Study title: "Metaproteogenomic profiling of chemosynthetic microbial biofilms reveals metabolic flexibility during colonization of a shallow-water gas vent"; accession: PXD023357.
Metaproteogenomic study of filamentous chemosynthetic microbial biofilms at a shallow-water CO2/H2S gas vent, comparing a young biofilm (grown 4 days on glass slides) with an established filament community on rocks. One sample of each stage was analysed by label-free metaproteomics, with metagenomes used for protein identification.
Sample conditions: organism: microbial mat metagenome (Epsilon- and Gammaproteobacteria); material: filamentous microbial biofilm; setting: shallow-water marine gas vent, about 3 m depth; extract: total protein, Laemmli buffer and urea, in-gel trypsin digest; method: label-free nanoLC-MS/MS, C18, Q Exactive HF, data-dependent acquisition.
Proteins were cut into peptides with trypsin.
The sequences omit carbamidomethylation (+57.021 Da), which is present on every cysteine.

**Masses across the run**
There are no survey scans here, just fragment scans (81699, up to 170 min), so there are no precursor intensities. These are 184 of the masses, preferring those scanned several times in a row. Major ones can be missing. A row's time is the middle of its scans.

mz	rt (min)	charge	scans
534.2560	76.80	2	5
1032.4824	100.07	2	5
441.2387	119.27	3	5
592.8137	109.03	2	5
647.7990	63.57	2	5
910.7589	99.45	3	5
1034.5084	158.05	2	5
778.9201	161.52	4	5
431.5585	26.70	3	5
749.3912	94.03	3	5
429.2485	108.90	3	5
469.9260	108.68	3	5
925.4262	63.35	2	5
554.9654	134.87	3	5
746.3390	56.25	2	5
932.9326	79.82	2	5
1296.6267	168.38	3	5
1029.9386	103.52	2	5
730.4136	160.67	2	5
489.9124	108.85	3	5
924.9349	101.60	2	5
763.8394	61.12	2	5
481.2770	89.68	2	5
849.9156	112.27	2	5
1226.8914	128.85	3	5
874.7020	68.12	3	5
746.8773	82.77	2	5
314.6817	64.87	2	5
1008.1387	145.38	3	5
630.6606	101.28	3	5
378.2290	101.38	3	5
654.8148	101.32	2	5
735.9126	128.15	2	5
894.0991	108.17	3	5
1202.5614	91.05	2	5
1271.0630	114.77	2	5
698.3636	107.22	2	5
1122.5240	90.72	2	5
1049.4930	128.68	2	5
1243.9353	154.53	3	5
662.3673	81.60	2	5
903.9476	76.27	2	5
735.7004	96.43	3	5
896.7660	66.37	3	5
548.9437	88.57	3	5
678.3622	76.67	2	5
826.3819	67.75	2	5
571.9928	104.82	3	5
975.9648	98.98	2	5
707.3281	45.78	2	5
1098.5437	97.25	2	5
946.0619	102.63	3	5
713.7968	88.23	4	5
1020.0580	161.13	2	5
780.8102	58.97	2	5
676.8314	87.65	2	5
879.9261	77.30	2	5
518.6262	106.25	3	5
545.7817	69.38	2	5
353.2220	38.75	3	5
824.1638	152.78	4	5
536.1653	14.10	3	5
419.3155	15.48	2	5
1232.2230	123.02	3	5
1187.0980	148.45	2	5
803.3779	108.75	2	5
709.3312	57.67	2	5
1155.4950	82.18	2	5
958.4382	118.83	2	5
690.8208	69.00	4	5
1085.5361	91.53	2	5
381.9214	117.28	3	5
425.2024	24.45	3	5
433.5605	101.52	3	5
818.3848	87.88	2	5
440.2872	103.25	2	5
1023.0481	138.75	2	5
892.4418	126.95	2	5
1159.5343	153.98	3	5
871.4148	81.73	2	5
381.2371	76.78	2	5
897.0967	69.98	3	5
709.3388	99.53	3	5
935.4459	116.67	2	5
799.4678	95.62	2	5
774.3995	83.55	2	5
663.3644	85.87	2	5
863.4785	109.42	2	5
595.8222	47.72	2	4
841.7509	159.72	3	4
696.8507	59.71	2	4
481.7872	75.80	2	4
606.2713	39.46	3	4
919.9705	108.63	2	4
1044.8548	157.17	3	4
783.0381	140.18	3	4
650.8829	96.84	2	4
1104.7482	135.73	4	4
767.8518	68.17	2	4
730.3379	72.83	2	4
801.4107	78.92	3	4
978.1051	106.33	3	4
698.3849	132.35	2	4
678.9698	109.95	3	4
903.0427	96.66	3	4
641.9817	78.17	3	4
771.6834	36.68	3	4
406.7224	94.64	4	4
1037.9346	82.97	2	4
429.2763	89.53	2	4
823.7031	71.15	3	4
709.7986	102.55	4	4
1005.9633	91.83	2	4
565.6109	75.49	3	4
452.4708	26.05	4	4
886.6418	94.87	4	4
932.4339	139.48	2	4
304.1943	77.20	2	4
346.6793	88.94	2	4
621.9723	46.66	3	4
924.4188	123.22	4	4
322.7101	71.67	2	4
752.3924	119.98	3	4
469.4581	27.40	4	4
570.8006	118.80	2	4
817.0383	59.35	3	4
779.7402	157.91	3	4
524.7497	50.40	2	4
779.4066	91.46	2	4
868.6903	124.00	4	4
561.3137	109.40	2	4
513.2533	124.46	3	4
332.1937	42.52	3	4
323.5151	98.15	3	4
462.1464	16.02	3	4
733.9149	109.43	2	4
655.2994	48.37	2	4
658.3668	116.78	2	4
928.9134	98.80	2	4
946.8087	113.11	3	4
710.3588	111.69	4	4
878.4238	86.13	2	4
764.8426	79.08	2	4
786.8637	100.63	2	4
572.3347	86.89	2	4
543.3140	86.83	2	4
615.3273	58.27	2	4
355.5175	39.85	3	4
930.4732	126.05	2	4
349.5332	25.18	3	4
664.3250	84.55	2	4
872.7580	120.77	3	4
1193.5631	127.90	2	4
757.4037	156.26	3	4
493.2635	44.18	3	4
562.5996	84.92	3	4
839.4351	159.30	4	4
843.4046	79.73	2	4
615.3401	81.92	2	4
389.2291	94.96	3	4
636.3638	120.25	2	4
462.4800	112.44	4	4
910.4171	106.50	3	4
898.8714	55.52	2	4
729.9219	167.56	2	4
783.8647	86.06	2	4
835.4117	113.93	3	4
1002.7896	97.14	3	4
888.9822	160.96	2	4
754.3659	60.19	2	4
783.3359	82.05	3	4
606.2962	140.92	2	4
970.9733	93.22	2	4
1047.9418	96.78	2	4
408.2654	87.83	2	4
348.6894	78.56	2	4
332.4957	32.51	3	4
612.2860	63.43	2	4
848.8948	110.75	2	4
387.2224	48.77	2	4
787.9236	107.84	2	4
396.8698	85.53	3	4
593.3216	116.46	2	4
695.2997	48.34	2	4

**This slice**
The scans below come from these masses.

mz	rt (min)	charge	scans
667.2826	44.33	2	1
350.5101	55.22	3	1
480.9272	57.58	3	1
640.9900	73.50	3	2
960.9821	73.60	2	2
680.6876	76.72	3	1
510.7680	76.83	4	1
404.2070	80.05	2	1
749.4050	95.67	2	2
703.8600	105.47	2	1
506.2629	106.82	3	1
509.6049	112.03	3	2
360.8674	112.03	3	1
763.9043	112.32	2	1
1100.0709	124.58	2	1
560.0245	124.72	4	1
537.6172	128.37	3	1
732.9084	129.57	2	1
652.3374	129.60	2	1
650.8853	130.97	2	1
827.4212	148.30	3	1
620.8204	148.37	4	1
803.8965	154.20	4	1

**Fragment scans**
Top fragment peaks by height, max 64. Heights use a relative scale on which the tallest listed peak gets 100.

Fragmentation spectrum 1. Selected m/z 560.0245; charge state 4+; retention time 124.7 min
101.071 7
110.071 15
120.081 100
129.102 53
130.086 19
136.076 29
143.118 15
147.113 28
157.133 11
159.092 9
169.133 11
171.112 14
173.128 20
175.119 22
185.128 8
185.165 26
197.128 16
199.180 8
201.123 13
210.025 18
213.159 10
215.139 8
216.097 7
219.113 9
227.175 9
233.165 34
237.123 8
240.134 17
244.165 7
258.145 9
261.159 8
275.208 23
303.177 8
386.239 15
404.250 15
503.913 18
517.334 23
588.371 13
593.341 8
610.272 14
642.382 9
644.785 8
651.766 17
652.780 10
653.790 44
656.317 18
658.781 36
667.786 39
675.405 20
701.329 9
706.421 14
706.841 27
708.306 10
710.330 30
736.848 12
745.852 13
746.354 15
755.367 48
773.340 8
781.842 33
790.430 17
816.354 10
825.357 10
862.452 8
ID: FLGNSFVASGGTASLDSAIEKK and a calcium ion in place of two protons (+37.947 Da), position not fixed by the fragments
Confidence: 40%
Lower-ranked matches: another sequence or form - 60%
Explained peaks: {"120.081": "immonium F", "129.102": "y1-18", "130.086": "y1-17", "147.113": "y1", "216.097": "int ASG", "233.165": "a2", "240.134": "int VAS-18", "258.145": "int VAS", "261.159": "b2", "275.208": "y2", "386.239": "y3-18", "404.250": "y3", "517.334": "y4", "588.371": "y5", "675.405": "y6", "701.329": "y14(2+)", "736.848": "y15(2+)"}

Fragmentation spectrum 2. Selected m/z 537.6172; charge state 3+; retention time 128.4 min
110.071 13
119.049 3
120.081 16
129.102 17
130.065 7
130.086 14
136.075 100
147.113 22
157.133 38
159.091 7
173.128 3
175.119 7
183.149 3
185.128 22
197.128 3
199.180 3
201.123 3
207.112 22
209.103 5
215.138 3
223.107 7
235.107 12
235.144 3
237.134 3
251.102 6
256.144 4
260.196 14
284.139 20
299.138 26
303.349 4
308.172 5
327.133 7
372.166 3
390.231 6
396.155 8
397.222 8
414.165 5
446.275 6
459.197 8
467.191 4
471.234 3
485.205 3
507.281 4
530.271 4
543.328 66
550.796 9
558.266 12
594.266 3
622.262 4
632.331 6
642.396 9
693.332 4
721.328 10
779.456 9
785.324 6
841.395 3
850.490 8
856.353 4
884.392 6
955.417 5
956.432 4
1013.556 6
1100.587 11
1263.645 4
ID: IAYYSYAHVPWIK
Confidence: 99%
Lower-ranked matches: none in contention
Explained peaks: {"110.071": "immonium H", "129.102": "y1-18", "130.086": "y1-17", "136.075": "immonium Y", "147.113": "y1", "157.133": "a2", "159.091": "immonium W", "185.128": "b2", "197.128": "int VP", "207.112": "int AY-28", "209.103": "int AH", "223.107": "int YS-28", "235.107": "int AY", "237.134": "int HV", "251.102": "int YS", "256.144": "int PW-28", "260.196": "y2", "284.139": "int PW", "299.138": "int YY-28", "308.172": "int AHV", "327.133": "int YY", "372.166": "int YAH", "390.231": "y6(2+)", "396.155": "int YYS-18", "397.222": "int PWI", "414.165": "int YYS", "446.275": "y3", "459.197": "int SYAH", "471.234": "int YAHV", "485.205": "int AYYS", "507.281": "y8(2+)", "543.328": "y4", "550.796": "y9(2+)", "632.331": "y10(2+)", "642.396": "y5", "779.456": "y6", "850.490": "y7", "1013.556": "y8", "1100.587": "y9", "1263.645": "y10"}

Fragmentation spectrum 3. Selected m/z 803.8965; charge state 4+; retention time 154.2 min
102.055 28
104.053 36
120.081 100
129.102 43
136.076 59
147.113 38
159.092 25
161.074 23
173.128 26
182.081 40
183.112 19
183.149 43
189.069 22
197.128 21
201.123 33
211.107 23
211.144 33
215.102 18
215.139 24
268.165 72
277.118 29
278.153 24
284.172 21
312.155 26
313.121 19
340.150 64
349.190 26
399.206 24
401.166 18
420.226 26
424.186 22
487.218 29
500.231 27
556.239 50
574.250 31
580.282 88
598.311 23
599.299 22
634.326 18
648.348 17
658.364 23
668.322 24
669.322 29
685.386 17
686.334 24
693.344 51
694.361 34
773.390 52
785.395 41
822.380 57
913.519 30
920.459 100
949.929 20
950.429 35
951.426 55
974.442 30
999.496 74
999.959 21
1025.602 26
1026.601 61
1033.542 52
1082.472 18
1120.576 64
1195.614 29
ID: no peptide assigned

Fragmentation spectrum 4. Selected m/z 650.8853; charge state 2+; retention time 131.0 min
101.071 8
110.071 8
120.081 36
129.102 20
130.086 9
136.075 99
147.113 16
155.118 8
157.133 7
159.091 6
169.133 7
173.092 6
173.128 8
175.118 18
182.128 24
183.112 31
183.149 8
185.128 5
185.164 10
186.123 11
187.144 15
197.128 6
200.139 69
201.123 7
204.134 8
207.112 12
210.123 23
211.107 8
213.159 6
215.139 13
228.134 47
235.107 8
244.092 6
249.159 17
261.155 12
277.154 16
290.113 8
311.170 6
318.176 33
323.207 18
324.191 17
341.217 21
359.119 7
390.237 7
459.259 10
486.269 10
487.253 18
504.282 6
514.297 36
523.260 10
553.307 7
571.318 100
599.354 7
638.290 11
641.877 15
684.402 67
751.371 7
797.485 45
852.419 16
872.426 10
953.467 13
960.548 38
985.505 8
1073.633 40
ID: QVLYLLGPVGGGK
Confidence: 99%
Lower-ranked matches: none in contention
Explained peaks: {"101.071": "a1", "129.102": "y1-18", "130.086": "y1-17", "136.075": "immonium Y", "147.113": "y1", "169.133": "int PV-28", "185.164": "int VL-28", "186.123": "y2-18", "197.128": "int PV", "200.139": "a2", "204.134": "y2", "210.123": "b2-18", "211.107": "b2-17", "213.159": "int VL", "228.134": "b2", "249.159": "int LY-28", "261.155": "y3", "277.154": "int LY", "311.170": "int GPVG", "318.176": "y4", "323.207": "b3-18", "324.191": "b3-17", "341.217": "b3", "390.237": "int LYL", "486.269": "b4-18", "487.253": "b4-17", "504.282": "b4", "514.297": "y6", "571.318": "y7", "599.354": "b5-18", "641.877": "precursor-18(2+)", "684.402": "y8", "797.485": "y9", "960.548": "y10", "1073.633": "y11"}

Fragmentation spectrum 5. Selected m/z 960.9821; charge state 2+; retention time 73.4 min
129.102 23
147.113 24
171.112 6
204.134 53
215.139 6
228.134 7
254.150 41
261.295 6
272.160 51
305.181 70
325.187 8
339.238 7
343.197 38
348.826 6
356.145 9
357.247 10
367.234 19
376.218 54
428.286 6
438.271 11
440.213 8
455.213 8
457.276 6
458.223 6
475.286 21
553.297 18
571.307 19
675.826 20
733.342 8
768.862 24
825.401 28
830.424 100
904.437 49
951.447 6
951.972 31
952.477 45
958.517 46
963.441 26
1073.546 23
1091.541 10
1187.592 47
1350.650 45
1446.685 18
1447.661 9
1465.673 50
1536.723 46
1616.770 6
ID: IGTLADYNE[+14.0157]KPED[+14.0157]AATGK
Confidence: 25%
Lower-ranked matches: IGTLADYNEKPE[+14.0157]D[+14.0157]AATGK - 25%; IGTLADYNEK[+14.0157]PED[+14.0157]AATGK - 15%; IGTLADYNE[+14.0157]KPE[+14.0157]DAATGK - 10%; another sequence or form - 25%
Too few site-determining ions to place the modification firmly.
Explained peaks (best match): {"129.102": "y1-18", "147.113": "y1", "171.112": "b2", "204.134": "y2", "215.139": "int TL", "254.150": "b3-18", "272.160": "b3", "305.181": "y3", "343.197": "int GTLA", "356.145": "int PED[+14.0157]", "367.234": "b4-18", "376.218": "y4", "438.271": "b5-18", "553.297": "b6-18", "571.307": "b6", "675.826": "y12(2+)", "733.342": "y13(2+)", "768.862": "y14(2+)", "825.401": "y15(2+)", "904.437": "y17(2+)", "951.972": "precursor-18(2+)", "952.477": "precursor-18(2+) 13C", "1073.546": "y10", "1187.592": "y11", "1350.650": "y12", "1447.661": "y13-18", "1465.673": "y13", "1536.723": "y14", "1616.770": "b15"}

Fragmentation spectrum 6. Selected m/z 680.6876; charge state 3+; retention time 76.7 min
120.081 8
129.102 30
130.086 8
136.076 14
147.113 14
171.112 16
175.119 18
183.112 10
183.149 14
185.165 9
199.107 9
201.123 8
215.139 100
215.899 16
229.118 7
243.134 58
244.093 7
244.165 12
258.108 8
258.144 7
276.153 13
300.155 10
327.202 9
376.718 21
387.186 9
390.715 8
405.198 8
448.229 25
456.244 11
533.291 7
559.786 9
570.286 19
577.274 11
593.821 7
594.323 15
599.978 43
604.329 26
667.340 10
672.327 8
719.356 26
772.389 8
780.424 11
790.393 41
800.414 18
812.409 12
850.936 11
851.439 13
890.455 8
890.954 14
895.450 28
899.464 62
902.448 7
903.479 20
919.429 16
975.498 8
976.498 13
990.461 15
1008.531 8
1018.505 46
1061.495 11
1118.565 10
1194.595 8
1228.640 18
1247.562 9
ID: LEPTKENPLDIADAKEEK
Confidence: 99%
Lower-ranked matches: none in contention
Explained peaks: {"129.102": "y1-18", "130.086": "y1-17", "147.113": "y1", "171.112": "int PT-28", "199.107": "int PT", "201.123": "int LD-28", "215.139": "a2", "229.118": "int LD", "243.134": "b2", "244.093": "int EN", "258.108": "int ADA", "258.144": "y2-18", "276.153": "y2", "300.155": "int DIA", "327.202": "int PTK", "387.186": "y3-18", "405.198": "y3", "456.244": "int EPTK", "533.291": "y4", "570.286": "int PTKEN", "599.978": "y16(3+)", "604.329": "y5", "667.340": "int PTKENP", "719.356": "y6", "772.389": "y7-18", "790.393": "y7", "800.414": "y14(2+)", "812.409": "b7", "850.936": "y15(2+)", "851.439": "y15(2+) 13C", "890.455": "y16-18(2+)", "890.954": "y16-17(2+)", "899.464": "y16(2+)", "903.479": "y8", "1018.505": "y9", "1228.640": "y11"}

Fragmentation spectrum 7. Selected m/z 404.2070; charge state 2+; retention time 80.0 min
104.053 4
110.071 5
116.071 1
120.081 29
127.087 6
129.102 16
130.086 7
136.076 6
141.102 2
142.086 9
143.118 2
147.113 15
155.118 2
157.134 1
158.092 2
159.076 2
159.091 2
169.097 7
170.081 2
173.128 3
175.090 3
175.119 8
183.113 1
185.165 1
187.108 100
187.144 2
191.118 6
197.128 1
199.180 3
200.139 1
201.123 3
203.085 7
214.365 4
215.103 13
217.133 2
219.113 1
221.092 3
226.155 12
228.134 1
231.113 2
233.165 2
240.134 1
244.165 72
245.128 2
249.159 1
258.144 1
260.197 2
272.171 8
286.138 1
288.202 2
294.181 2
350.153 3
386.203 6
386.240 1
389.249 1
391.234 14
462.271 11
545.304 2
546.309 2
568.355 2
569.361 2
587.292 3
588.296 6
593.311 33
ID: DVMAFPK
Confidence: 85%
Lower-ranked matches: another sequence or form - 15%
Explained peaks: {"104.053": "immonium M", "120.081": "immonium F", "129.102": "y1-18", "130.086": "y1-17", "147.113": "y1", "175.090": "int MA-28", "187.108": "a2", "191.118": "int AF-28", "203.085": "int MA", "215.103": "b2", "217.133": "int FP-28", "219.113": "int AF", "226.155": "y2-18", "244.165": "y2", "245.128": "int FP", "350.153": "int MAF", "391.234": "y3", "462.271": "y4", "593.311": "y5"}

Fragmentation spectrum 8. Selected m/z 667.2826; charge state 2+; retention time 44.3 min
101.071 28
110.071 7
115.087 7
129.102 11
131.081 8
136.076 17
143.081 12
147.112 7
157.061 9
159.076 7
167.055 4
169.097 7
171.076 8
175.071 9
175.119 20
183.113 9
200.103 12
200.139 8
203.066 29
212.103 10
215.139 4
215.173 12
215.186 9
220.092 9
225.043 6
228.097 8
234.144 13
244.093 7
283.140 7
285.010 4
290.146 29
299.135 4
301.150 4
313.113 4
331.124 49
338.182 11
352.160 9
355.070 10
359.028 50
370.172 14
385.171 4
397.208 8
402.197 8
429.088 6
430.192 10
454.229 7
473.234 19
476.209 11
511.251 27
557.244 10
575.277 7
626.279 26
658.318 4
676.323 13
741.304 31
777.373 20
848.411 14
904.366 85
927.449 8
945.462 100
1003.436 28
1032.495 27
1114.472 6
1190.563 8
ID: SDQVYDDGGYSK
Confidence: 99%
Lower-ranked matches: none in contention
Explained peaks: {"101.071": "immonium Q", "129.102": "y1-18", "136.076": "immonium Y", "147.112": "y1", "175.071": "a2", "203.066": "b2", "234.144": "y2", "313.113": "b3-18", "331.124": "b3", "397.208": "y3", "402.197": "a4", "430.192": "b4", "454.229": "y4", "511.251": "y5", "557.244": "y10-18(2+)", "626.279": "y6", "741.304": "y7", "904.366": "y8", "1003.436": "y9", "1114.472": "y10-17"}

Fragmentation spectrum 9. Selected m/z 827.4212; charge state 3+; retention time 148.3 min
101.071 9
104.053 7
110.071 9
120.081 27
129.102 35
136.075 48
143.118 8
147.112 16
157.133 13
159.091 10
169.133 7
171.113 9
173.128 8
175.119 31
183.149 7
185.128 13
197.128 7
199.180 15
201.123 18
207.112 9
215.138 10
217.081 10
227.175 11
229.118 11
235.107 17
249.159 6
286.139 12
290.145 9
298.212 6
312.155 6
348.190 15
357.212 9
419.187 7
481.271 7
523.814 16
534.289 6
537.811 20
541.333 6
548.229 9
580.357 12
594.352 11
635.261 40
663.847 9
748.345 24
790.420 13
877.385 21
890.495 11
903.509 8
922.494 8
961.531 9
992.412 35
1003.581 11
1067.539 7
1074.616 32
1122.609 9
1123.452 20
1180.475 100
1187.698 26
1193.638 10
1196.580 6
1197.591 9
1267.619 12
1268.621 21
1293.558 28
ID: YKELKDIIAILGMDELSEEDR
Confidence: 99%
Lower-ranked matches: none in contention
Explained peaks: {"104.053": "immonium M", "136.075": "immonium Y", "143.118": "int LG-28", "157.133": "int IA-28", "171.113": "int LG", "173.128": "int LS-28", "175.119": "y1", "185.128": "int IA", "199.180": "int II-28", "201.123": "int LS", "217.081": "int SE", "227.175": "int II", "229.118": "int DI", "290.145": "y2", "298.212": "int IIA", "357.212": "int LKD", "419.187": "y3", "534.289": "b4", "537.811": "b9(2+)", "548.229": "y4", "594.352": "b10(2+)", "635.261": "y5", "748.345": "y6", "877.385": "y7", "890.495": "b7", "992.412": "y8", "1003.581": "b8", "1074.616": "b9", "1123.452": "y9", "1180.475": "y10", "1187.698": "b10", "1293.558": "y11"}

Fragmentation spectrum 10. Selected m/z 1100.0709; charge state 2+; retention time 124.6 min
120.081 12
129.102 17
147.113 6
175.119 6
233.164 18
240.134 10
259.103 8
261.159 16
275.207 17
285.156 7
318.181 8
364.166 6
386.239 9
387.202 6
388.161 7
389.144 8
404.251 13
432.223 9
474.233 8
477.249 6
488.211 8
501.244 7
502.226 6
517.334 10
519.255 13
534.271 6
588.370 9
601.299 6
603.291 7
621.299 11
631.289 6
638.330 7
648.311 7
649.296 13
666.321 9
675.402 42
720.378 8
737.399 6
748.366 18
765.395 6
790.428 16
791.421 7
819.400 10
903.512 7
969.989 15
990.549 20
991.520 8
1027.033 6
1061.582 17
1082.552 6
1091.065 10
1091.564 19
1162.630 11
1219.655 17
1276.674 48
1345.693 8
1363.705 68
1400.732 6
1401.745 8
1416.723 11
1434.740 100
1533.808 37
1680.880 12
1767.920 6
ID: FLGNSFVASGGTASLDSAIEKK
Confidence: 99%
Lower-ranked matches: none in contention
Explained peaks: {"120.081": "immonium F", "129.102": "y1-18", "147.113": "y1", "233.164": "a2", "259.103": "int GNS", "261.159": "b2", "275.207": "y2", "285.156": "int LGN", "318.181": "b3", "386.239": "y3-18", "404.251": "y3", "432.223": "b4", "501.244": "b5-18", "502.226": "b5-17", "517.334": "y4", "519.255": "b5", "588.370": "y5", "638.330": "a6", "648.311": "b6-18", "649.296": "b6-17", "666.321": "b6", "675.402": "y6", "737.399": "a7", "748.366": "b7-17", "765.395": "b7", "790.428": "y7", "819.400": "b8-17", "903.512": "y8", "969.989": "y20(2+)", "990.549": "y9", "1061.582": "y10", "1091.065": "precursor-18(2+)", "1091.564": "precursor-18(2+) 13C", "1162.630": "y11", "1219.655": "y12", "1276.674": "y13", "1345.693": "y14-18", "1363.705": "y14", "1416.723": "y15-18", "1434.740": "y15", "1533.808": "y16", "1680.880": "y17", "1767.920": "y18"}

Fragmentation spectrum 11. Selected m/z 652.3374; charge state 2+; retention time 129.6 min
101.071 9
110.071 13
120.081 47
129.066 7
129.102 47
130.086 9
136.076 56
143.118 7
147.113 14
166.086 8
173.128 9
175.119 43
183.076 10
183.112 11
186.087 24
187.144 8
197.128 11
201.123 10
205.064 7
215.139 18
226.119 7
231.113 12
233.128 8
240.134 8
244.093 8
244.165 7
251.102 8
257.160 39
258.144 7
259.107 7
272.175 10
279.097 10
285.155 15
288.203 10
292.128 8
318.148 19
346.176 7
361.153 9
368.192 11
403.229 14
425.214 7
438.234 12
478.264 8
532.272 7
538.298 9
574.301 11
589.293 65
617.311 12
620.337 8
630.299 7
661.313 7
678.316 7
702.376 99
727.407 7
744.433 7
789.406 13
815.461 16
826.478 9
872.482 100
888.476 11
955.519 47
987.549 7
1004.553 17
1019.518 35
ID: AGGVM[+15.9949]GILGELDR
Confidence: 99%
Lower-ranked matches: none in contention
Explained peaks: {"101.071": "a2", "129.066": "b2", "175.119": "y1", "186.087": "b3", "257.160": "a4", "285.155": "b4", "318.148": "int M[+15.9949]GI", "361.153": "int GGVM[+15.9949]", "368.192": "b5-64", "403.229": "y3", "425.214": "b6-64", "532.272": "y4", "538.298": "b7-64", "589.293": "y5", "620.337": "precursor-64(2+)", "702.376": "y6", "815.461": "y7", "872.482": "y8", "955.519": "y9-64", "1019.518": "y9"}

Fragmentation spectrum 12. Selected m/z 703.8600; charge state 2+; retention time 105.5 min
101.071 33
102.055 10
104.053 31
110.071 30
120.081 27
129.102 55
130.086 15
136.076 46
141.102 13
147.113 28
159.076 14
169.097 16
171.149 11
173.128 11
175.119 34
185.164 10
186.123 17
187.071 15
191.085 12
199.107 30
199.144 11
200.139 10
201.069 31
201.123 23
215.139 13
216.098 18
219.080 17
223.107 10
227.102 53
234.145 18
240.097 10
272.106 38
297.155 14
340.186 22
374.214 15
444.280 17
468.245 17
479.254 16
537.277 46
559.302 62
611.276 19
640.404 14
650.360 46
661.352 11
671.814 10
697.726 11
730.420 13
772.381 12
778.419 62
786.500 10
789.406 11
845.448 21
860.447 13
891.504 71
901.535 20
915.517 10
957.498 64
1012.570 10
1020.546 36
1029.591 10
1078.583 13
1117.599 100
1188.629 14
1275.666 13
ID: MSAPELQIYQAR
Confidence: 99%
Lower-ranked matches: none in contention
Explained peaks: {"101.071": "immonium Q", "102.055": "immonium E", "104.053": "immonium M", "136.076": "immonium Y", "141.102": "int AP-28", "159.076": "int SA", "169.097": "int AP", "175.119": "y1", "191.085": "a2", "199.107": "int PE-28", "201.069": "b2-18", "219.080": "b2", "227.102": "int PE", "272.106": "b3-18", "340.186": "int PEL", "374.214": "y3", "468.245": "int PELQ", "537.277": "y4", "559.302": "y9(2+)", "650.360": "y5", "778.419": "y6", "891.504": "y7", "1020.546": "y8", "1117.599": "y9", "1188.629": "y10", "1275.666": "y11"}

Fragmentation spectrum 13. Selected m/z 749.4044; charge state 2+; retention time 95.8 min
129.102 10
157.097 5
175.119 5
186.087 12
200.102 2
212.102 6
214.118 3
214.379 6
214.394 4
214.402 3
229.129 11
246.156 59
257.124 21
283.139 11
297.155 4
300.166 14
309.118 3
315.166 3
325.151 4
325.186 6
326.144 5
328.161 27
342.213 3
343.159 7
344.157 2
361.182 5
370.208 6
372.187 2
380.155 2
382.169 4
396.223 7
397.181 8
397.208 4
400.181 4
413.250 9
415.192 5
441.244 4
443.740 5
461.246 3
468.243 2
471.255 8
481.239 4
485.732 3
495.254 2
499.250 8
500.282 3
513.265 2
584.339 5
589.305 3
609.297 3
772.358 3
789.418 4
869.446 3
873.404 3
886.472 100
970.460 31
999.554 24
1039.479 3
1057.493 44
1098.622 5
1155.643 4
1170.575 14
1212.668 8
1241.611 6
ID: GVEGGVIPSLQQSGR[+14.0157]
Confidence: 60%
Lower-ranked matches: another sequence or form - 40%
Explained peaks: {"129.102": "a2", "157.097": "b2", "214.118": "int GGV", "229.129": "y2-17", "246.156": "y2", "257.124": "int QQ", "315.166": "a4", "325.151": "b4-18", "326.144": "int QQS-18", "343.159": "b4", "344.157": "int QQS", "370.208": "int LQQ", "372.187": "a5", "382.169": "b5-18", "400.181": "b5", "443.740": "y8(2+)", "461.246": "y4", "471.255": "a6", "481.239": "b6-18", "499.250": "b6", "500.282": "y9(2+)", "589.305": "y5", "789.418": "y7", "869.446": "y8-17", "886.472": "y8", "999.554": "y9", "1098.622": "y10", "1155.643": "y11", "1212.668": "y12"}

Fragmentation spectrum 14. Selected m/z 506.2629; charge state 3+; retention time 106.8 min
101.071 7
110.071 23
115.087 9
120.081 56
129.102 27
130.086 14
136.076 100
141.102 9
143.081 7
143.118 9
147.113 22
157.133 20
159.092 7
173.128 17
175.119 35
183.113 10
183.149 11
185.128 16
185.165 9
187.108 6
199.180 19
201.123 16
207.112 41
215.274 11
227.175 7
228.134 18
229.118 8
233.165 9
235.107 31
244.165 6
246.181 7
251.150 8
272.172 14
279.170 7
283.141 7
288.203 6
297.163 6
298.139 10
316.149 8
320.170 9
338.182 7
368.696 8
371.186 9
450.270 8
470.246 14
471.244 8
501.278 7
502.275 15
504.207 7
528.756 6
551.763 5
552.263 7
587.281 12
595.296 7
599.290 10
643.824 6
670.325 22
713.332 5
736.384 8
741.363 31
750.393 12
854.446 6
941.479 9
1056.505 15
ID: YALLDSLAAEHSAR
Confidence: 95%
Lower-ranked matches: none in contention
Explained peaks: {"110.071": "immonium H", "136.076": "immonium Y", "175.119": "y1", "207.112": "a2", "235.107": "b2", "298.139": "int LDS-18", "316.149": "int LDS", "371.186": "y7(2+)", "470.246": "y4", "471.244": "y9(2+)", "528.756": "y10(2+)", "599.290": "y5", "670.325": "y6", "741.363": "y7", "854.446": "y8", "941.479": "y9", "1056.505": "y10"}

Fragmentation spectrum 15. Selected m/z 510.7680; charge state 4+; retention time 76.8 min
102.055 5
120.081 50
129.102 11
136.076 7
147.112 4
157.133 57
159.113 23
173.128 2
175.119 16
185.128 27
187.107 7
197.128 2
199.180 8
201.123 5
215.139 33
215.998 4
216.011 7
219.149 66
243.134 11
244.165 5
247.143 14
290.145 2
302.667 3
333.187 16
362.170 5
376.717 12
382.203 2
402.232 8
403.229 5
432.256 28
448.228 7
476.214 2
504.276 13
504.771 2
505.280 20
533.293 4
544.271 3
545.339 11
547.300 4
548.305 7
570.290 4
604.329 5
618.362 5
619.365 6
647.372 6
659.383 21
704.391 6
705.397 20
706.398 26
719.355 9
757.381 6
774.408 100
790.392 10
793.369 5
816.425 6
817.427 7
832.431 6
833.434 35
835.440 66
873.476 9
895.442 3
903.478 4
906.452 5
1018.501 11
The same neutral mass as scan 6, at another charge and at about the same time. Shared peaks include that scan's b2, y1, y4, y5, y6, y7, y8 and y9.
ID: LEPTKENPLDIADAKEEK
Confidence: 90%
Lower-ranked matches: none in contention
Explained peaks: {"102.055": "immonium E", "129.102": "y1-18", "147.112": "y1", "215.139": "a2", "243.134": "b2", "302.667": "y5(2+)", "448.228": "y12(3+)", "533.293": "y4", "604.329": "y5", "719.355": "y6", "790.392": "y7", "903.478": "y8", "1018.501": "y9"}
Another precursor seems to contribute: AIESITLDR, charge 2, m/z 509.28; its peaks: y1 175.119, b2 185.128, y2 290.145, y3 403.229, y4 504.276, y6 704.391, y7 833.434

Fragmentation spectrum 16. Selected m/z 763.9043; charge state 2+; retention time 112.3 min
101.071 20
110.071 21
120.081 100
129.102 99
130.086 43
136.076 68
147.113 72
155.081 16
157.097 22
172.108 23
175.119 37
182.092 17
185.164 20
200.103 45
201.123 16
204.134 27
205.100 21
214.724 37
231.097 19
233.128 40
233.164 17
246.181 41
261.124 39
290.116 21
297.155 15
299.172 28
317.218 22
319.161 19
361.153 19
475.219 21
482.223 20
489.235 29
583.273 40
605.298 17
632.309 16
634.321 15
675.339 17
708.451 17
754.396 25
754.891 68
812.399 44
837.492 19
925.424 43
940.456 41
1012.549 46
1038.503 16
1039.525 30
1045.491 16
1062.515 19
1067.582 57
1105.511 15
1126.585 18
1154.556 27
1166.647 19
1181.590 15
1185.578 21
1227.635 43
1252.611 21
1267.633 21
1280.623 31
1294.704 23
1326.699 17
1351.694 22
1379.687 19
ID: TMGAVTEEGLHLIR
Confidence: 99%
Lower-ranked matches: none in contention
Explained peaks: {"110.071": "immonium H", "175.119": "y1", "205.100": "a2", "290.116": "b3", "361.153": "b4", "708.451": "y6", "754.891": "precursor-18(2+)", "837.492": "y7", "1067.582": "y9", "1166.647": "y10", "1294.704": "y12"}

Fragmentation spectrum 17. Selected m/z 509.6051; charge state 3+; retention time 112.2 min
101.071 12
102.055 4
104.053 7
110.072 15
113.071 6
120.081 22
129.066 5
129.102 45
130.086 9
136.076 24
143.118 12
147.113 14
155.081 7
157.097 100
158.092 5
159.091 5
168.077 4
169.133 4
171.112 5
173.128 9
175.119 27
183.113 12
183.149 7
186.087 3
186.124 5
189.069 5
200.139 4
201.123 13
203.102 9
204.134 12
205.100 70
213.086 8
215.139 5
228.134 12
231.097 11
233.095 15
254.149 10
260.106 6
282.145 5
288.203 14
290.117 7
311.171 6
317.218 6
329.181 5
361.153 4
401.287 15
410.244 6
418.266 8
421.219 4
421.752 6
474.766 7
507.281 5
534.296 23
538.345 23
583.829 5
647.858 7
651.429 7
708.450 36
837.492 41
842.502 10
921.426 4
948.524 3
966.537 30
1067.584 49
Same neutral mass as scan 16, in a different charge state and at about the same time. Recurring here: scan 16's b3, b4, y1, y6, y7 and y9.
ID: TMGAVTEEGLHLIR
Confidence: 99%
Lower-ranked matches: none in contention
Explained peaks: {"101.071": "int GA-28", "102.055": "immonium E", "104.053": "immonium M", "110.072": "immonium H", "129.066": "int GA", "143.118": "int AV-28", "158.092": "y1-17", "171.112": "int AV", "173.128": "int VT-28", "175.119": "y1", "183.113": "int VT-18", "189.069": "int MG", "201.123": "int VT", "203.102": "int TE-28", "205.100": "a2", "213.086": "int TE-18", "228.134": "int GAV", "231.097": "int TE", "233.095": "b2", "260.106": "int MGA", "288.203": "y2", "290.117": "b3", "329.181": "int GAVT", "361.153": "b4", "401.287": "y3", "410.244": "y7-18(2+)", "474.766": "y8-18(2+)", "534.296": "y9(2+)", "538.345": "y4", "583.829": "y10(2+)", "647.858": "y12(2+)", "651.429": "y5", "708.450": "y6", "837.492": "y7", "948.524": "y8-18", "966.537": "y8", "1067.584": "y9"}

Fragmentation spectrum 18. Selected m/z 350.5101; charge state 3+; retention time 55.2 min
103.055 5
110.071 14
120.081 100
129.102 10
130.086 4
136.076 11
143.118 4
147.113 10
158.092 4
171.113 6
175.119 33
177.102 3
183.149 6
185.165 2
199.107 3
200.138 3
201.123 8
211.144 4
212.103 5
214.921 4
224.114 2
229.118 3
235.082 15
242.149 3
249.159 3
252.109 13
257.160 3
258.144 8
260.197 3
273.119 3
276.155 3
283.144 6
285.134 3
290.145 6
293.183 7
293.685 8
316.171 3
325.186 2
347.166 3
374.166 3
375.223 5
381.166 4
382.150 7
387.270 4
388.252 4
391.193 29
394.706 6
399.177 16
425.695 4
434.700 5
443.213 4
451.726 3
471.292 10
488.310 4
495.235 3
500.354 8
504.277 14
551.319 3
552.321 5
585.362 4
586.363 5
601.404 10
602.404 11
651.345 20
ID: FNHFITDR
Confidence: 99%
Lower-ranked matches: none in contention
Explained peaks: {"110.071": "immonium H", "120.081": "immonium F", "158.092": "y1-17", "175.119": "y1", "224.114": "int NH-28", "252.109": "int NH", "273.119": "y2-17", "285.134": "int HF", "290.145": "y2", "374.166": "y3-17", "381.166": "b3-18", "382.150": "b3-17", "391.193": "y3", "394.706": "y6(2+)", "399.177": "b3", "443.213": "y7-17(2+)", "451.726": "y7(2+)", "504.277": "y4", "651.345": "y5"}

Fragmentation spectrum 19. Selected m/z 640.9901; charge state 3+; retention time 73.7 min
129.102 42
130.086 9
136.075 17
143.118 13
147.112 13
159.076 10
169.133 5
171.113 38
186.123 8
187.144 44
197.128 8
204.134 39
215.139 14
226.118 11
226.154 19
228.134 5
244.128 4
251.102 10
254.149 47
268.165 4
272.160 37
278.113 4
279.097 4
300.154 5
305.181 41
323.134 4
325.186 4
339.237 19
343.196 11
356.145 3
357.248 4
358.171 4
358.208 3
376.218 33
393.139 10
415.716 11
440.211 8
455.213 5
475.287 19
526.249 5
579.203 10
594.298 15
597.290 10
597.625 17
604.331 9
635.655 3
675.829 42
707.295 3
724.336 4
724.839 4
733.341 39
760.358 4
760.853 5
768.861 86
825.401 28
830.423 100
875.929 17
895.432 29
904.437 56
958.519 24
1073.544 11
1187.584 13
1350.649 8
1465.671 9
ID: IGTLADYNEKPE[+14.0157]D[+14.0157]AATGK
Confidence: 25%
Lower-ranked matches: IGTLADYNE[+14.0157]KPED[+14.0157]AATGK - 25%; IGTLADYNEK[+14.0157]PED[+14.0157]AATGK - 15%; IGTLADYNE[+14.0157]KPE[+14.0157]DAATGK - 10%; another sequence or form - 25%
Too few site-determining ions to place the modification firmly.
Explained peaks (best match): {"129.102": "y1-18", "130.086": "y1-17", "136.075": "immonium Y", "143.118": "a2", "147.112": "y1", "159.076": "int GT", "171.113": "b2", "186.123": "y2-18", "187.144": "int TL-28", "197.128": "int TL-18", "204.134": "y2", "215.139": "int TL", "226.118": "int AAT-18", "226.154": "int KP", "244.128": "int AAT", "251.102": "int DY-28", "254.149": "b3-18", "272.160": "b3", "278.113": "int YN", "279.097": "int DY", "300.154": "int LAD", "305.181": "y3", "343.196": "int GTLA", "358.208": "y4-18", "376.218": "y4", "393.139": "int DYN", "594.298": "y11(2+)", "675.829": "y12(2+)", "724.336": "y13-18(2+)", "724.839": "y13-18(2+) 13C", "733.341": "y13(2+)", "768.861": "y14(2+)", "825.401": "y15(2+)", "875.929": "y16(2+)", "895.432": "y17-18(2+)", "904.437": "y17(2+)", "1073.544": "y10", "1187.584": "y11", "1350.649": "y12", "1465.671": "y13"}

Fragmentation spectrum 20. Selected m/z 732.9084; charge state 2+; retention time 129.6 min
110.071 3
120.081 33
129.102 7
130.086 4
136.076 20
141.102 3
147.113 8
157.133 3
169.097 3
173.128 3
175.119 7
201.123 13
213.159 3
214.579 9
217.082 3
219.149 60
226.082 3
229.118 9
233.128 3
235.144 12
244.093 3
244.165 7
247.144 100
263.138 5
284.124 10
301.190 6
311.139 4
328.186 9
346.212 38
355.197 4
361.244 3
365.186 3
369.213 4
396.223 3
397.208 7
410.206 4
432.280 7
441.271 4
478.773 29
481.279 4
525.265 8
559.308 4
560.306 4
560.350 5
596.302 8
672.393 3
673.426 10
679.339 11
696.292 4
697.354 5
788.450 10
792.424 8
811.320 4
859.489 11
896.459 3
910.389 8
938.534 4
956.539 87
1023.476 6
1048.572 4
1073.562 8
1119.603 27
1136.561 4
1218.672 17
ID: FVVYPADIQATIK
Confidence: 99%
Lower-ranked matches: none in contention
Explained peaks: {"120.081": "immonium F", "129.102": "y1-18", "130.086": "y1-17", "136.076": "immonium Y", "141.102": "int PA-28", "147.113": "y1", "169.097": "int PA", "201.123": "int DI-28", "219.149": "a2", "229.118": "int DI", "235.144": "int VY-28", "247.144": "b2", "263.138": "int VY", "284.124": "int PAD", "346.212": "b3", "361.244": "y3", "397.208": "int PADI", "432.280": "y4", "478.773": "y9(2+)", "525.265": "int PADIQ", "560.306": "y10(2+)", "596.302": "int PADIQA", "673.426": "y6", "788.450": "y7", "859.489": "y8", "938.534": "y9-18", "956.539": "y9", "1119.603": "y10", "1218.672": "y11"}

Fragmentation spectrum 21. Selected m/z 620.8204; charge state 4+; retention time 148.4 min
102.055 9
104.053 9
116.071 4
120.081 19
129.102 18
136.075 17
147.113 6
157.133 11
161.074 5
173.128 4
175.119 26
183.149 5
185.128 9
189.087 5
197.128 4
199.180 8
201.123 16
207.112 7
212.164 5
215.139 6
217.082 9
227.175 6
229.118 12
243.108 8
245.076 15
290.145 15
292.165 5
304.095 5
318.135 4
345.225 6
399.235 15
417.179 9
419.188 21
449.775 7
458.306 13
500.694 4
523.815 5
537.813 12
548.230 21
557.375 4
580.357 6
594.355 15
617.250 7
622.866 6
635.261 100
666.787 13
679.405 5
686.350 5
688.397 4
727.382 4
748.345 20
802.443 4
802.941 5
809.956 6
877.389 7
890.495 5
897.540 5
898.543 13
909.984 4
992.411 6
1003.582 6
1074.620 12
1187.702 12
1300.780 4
Same neutral mass as scan 9, in a different charge state and at about the same time. The peaks in common include scan 9's y1, y2, y3, y4, y5, y6, y7 and y8.
ID: YKELKDIIAILGMDELSEEDR
Confidence: 99%
Lower-ranked matches: none in contention
Explained peaks: {"102.055": "immonium E", "104.053": "immonium M", "136.075": "immonium Y", "157.133": "int IA-28", "173.128": "int LS-28", "175.119": "y1", "185.128": "int IA", "189.087": "int SE-28", "199.180": "int II-28", "201.123": "int LS", "217.082": "int SE", "227.175": "int II", "229.118": "int DI", "245.076": "int DE", "290.145": "y2", "292.165": "b2", "304.095": "int GMD", "318.135": "y5(2+)", "417.179": "int LGMD", "419.188": "y3", "537.813": "b9(2+)", "548.230": "y4", "594.355": "b10(2+)", "617.250": "y5-18", "635.261": "y5", "679.405": "b12(2+)", "748.345": "y6", "802.443": "b14(2+)", "802.941": "b14(2+) 13C", "877.389": "y7", "890.495": "b7", "992.411": "y8", "1003.582": "b8", "1074.620": "b9", "1187.702": "b10", "1300.780": "b11"}

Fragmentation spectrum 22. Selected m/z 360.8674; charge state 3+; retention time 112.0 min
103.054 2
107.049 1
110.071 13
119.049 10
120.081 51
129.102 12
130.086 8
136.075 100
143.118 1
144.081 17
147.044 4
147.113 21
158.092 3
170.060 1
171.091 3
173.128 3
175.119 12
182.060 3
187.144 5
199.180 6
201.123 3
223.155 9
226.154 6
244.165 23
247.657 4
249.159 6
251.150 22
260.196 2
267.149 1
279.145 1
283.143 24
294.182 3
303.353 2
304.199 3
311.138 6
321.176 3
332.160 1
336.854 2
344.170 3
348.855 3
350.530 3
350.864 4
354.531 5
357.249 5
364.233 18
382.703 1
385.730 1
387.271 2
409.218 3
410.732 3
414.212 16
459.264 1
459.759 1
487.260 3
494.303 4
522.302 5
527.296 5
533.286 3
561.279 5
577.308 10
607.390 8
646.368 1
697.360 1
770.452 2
ID: YFYLHIPK
Confidence: 99%
Lower-ranked matches: none in contention
Explained peaks: {"110.071": "immonium H", "120.081": "immonium F", "129.102": "y1-18", "130.086": "y1-17", "136.075": "immonium Y", "147.113": "y1", "223.155": "int LH-28", "226.154": "y2-18", "244.165": "y2", "247.657": "y4(2+)", "251.150": "int LH", "283.143": "a2", "304.199": "y5(2+)", "311.138": "b2", "357.249": "y3", "364.233": "int LHI", "385.730": "y6(2+)", "414.212": "int YLH", "459.264": "y7(2+)", "494.303": "y4", "527.296": "int YLHI", "561.279": "int FYLH", "607.390": "y5", "770.452": "y6"}

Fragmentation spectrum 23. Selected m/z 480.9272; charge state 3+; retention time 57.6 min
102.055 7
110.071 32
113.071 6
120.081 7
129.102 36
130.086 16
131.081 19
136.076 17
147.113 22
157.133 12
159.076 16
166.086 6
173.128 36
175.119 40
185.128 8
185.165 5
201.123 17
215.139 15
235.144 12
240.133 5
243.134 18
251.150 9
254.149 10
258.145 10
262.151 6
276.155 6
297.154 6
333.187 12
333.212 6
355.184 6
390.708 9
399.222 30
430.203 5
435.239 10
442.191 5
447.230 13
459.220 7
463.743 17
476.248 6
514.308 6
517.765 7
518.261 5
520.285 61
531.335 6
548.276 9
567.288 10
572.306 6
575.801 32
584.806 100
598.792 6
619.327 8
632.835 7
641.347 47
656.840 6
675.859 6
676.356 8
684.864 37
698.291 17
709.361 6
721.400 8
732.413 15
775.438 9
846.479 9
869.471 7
ID: KGASDIHIETLEK
Confidence: 99%
Lower-ranked matches: none in contention
Explained peaks: {"102.055": "immonium E", "110.071": "immonium H", "120.081": "b3-18(2+)", "129.102": "y1-18", "130.086": "y1-17", "147.113": "y1", "240.133": "b3-17", "258.145": "y2-18", "276.155": "y2", "355.184": "b7(2+)", "435.239": "y7(2+)", "442.191": "b5-17", "459.220": "b5", "476.248": "b9(2+)", "517.765": "b10-18(2+)", "518.261": "b10-17(2+)", "572.306": "b6", "619.327": "y5", "656.840": "y12(2+)", "709.361": "b7", "732.413": "y6", "869.471": "y7"}

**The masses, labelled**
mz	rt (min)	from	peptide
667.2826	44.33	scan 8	SDQVYDDGGYSK
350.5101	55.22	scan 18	FNHFITDR
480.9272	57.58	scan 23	KGASDIHIETLEK
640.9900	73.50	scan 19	IGTLADYNEKPE[+14.0157]D[+14.0157]AATGK (only a guess)
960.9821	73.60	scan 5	IGTLADYNE[+14.0157]KPED[+14.0157]AATGK (only a guess)
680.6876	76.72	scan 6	LEPTKENPLDIADAKEEK
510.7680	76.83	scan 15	LEPTKENPLDIADAKEEK
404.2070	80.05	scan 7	DVMAFPK
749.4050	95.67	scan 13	GVEGGVIPSLQQSGR[+14.0157] (uncertain)
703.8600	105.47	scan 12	MSAPELQIYQAR
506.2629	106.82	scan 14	YALLDSLAAEHSAR
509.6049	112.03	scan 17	TMGAVTEEGLHLIR
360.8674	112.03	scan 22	YFYLHIPK
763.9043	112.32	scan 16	TMGAVTEEGLHLIR
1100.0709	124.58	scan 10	FLGNSFVASGGTASLDSAIEKK
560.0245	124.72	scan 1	FLGNSFVASGGTASLDSAIEKK + a calcium ion in place of two protons (+37.947 Da) (site open) (only a guess)
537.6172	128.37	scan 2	IAYYSYAHVPWIK
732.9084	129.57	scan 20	FVVYPADIQATIK
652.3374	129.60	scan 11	AGGVM[+15.9949]GILGELDR
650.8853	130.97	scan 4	QVLYLLGPVGGGK
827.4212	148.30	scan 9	YKELKDIIAILGMDELSEEDR
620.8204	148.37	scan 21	YKELKDIIAILGMDELSEEDR
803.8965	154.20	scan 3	unlabelled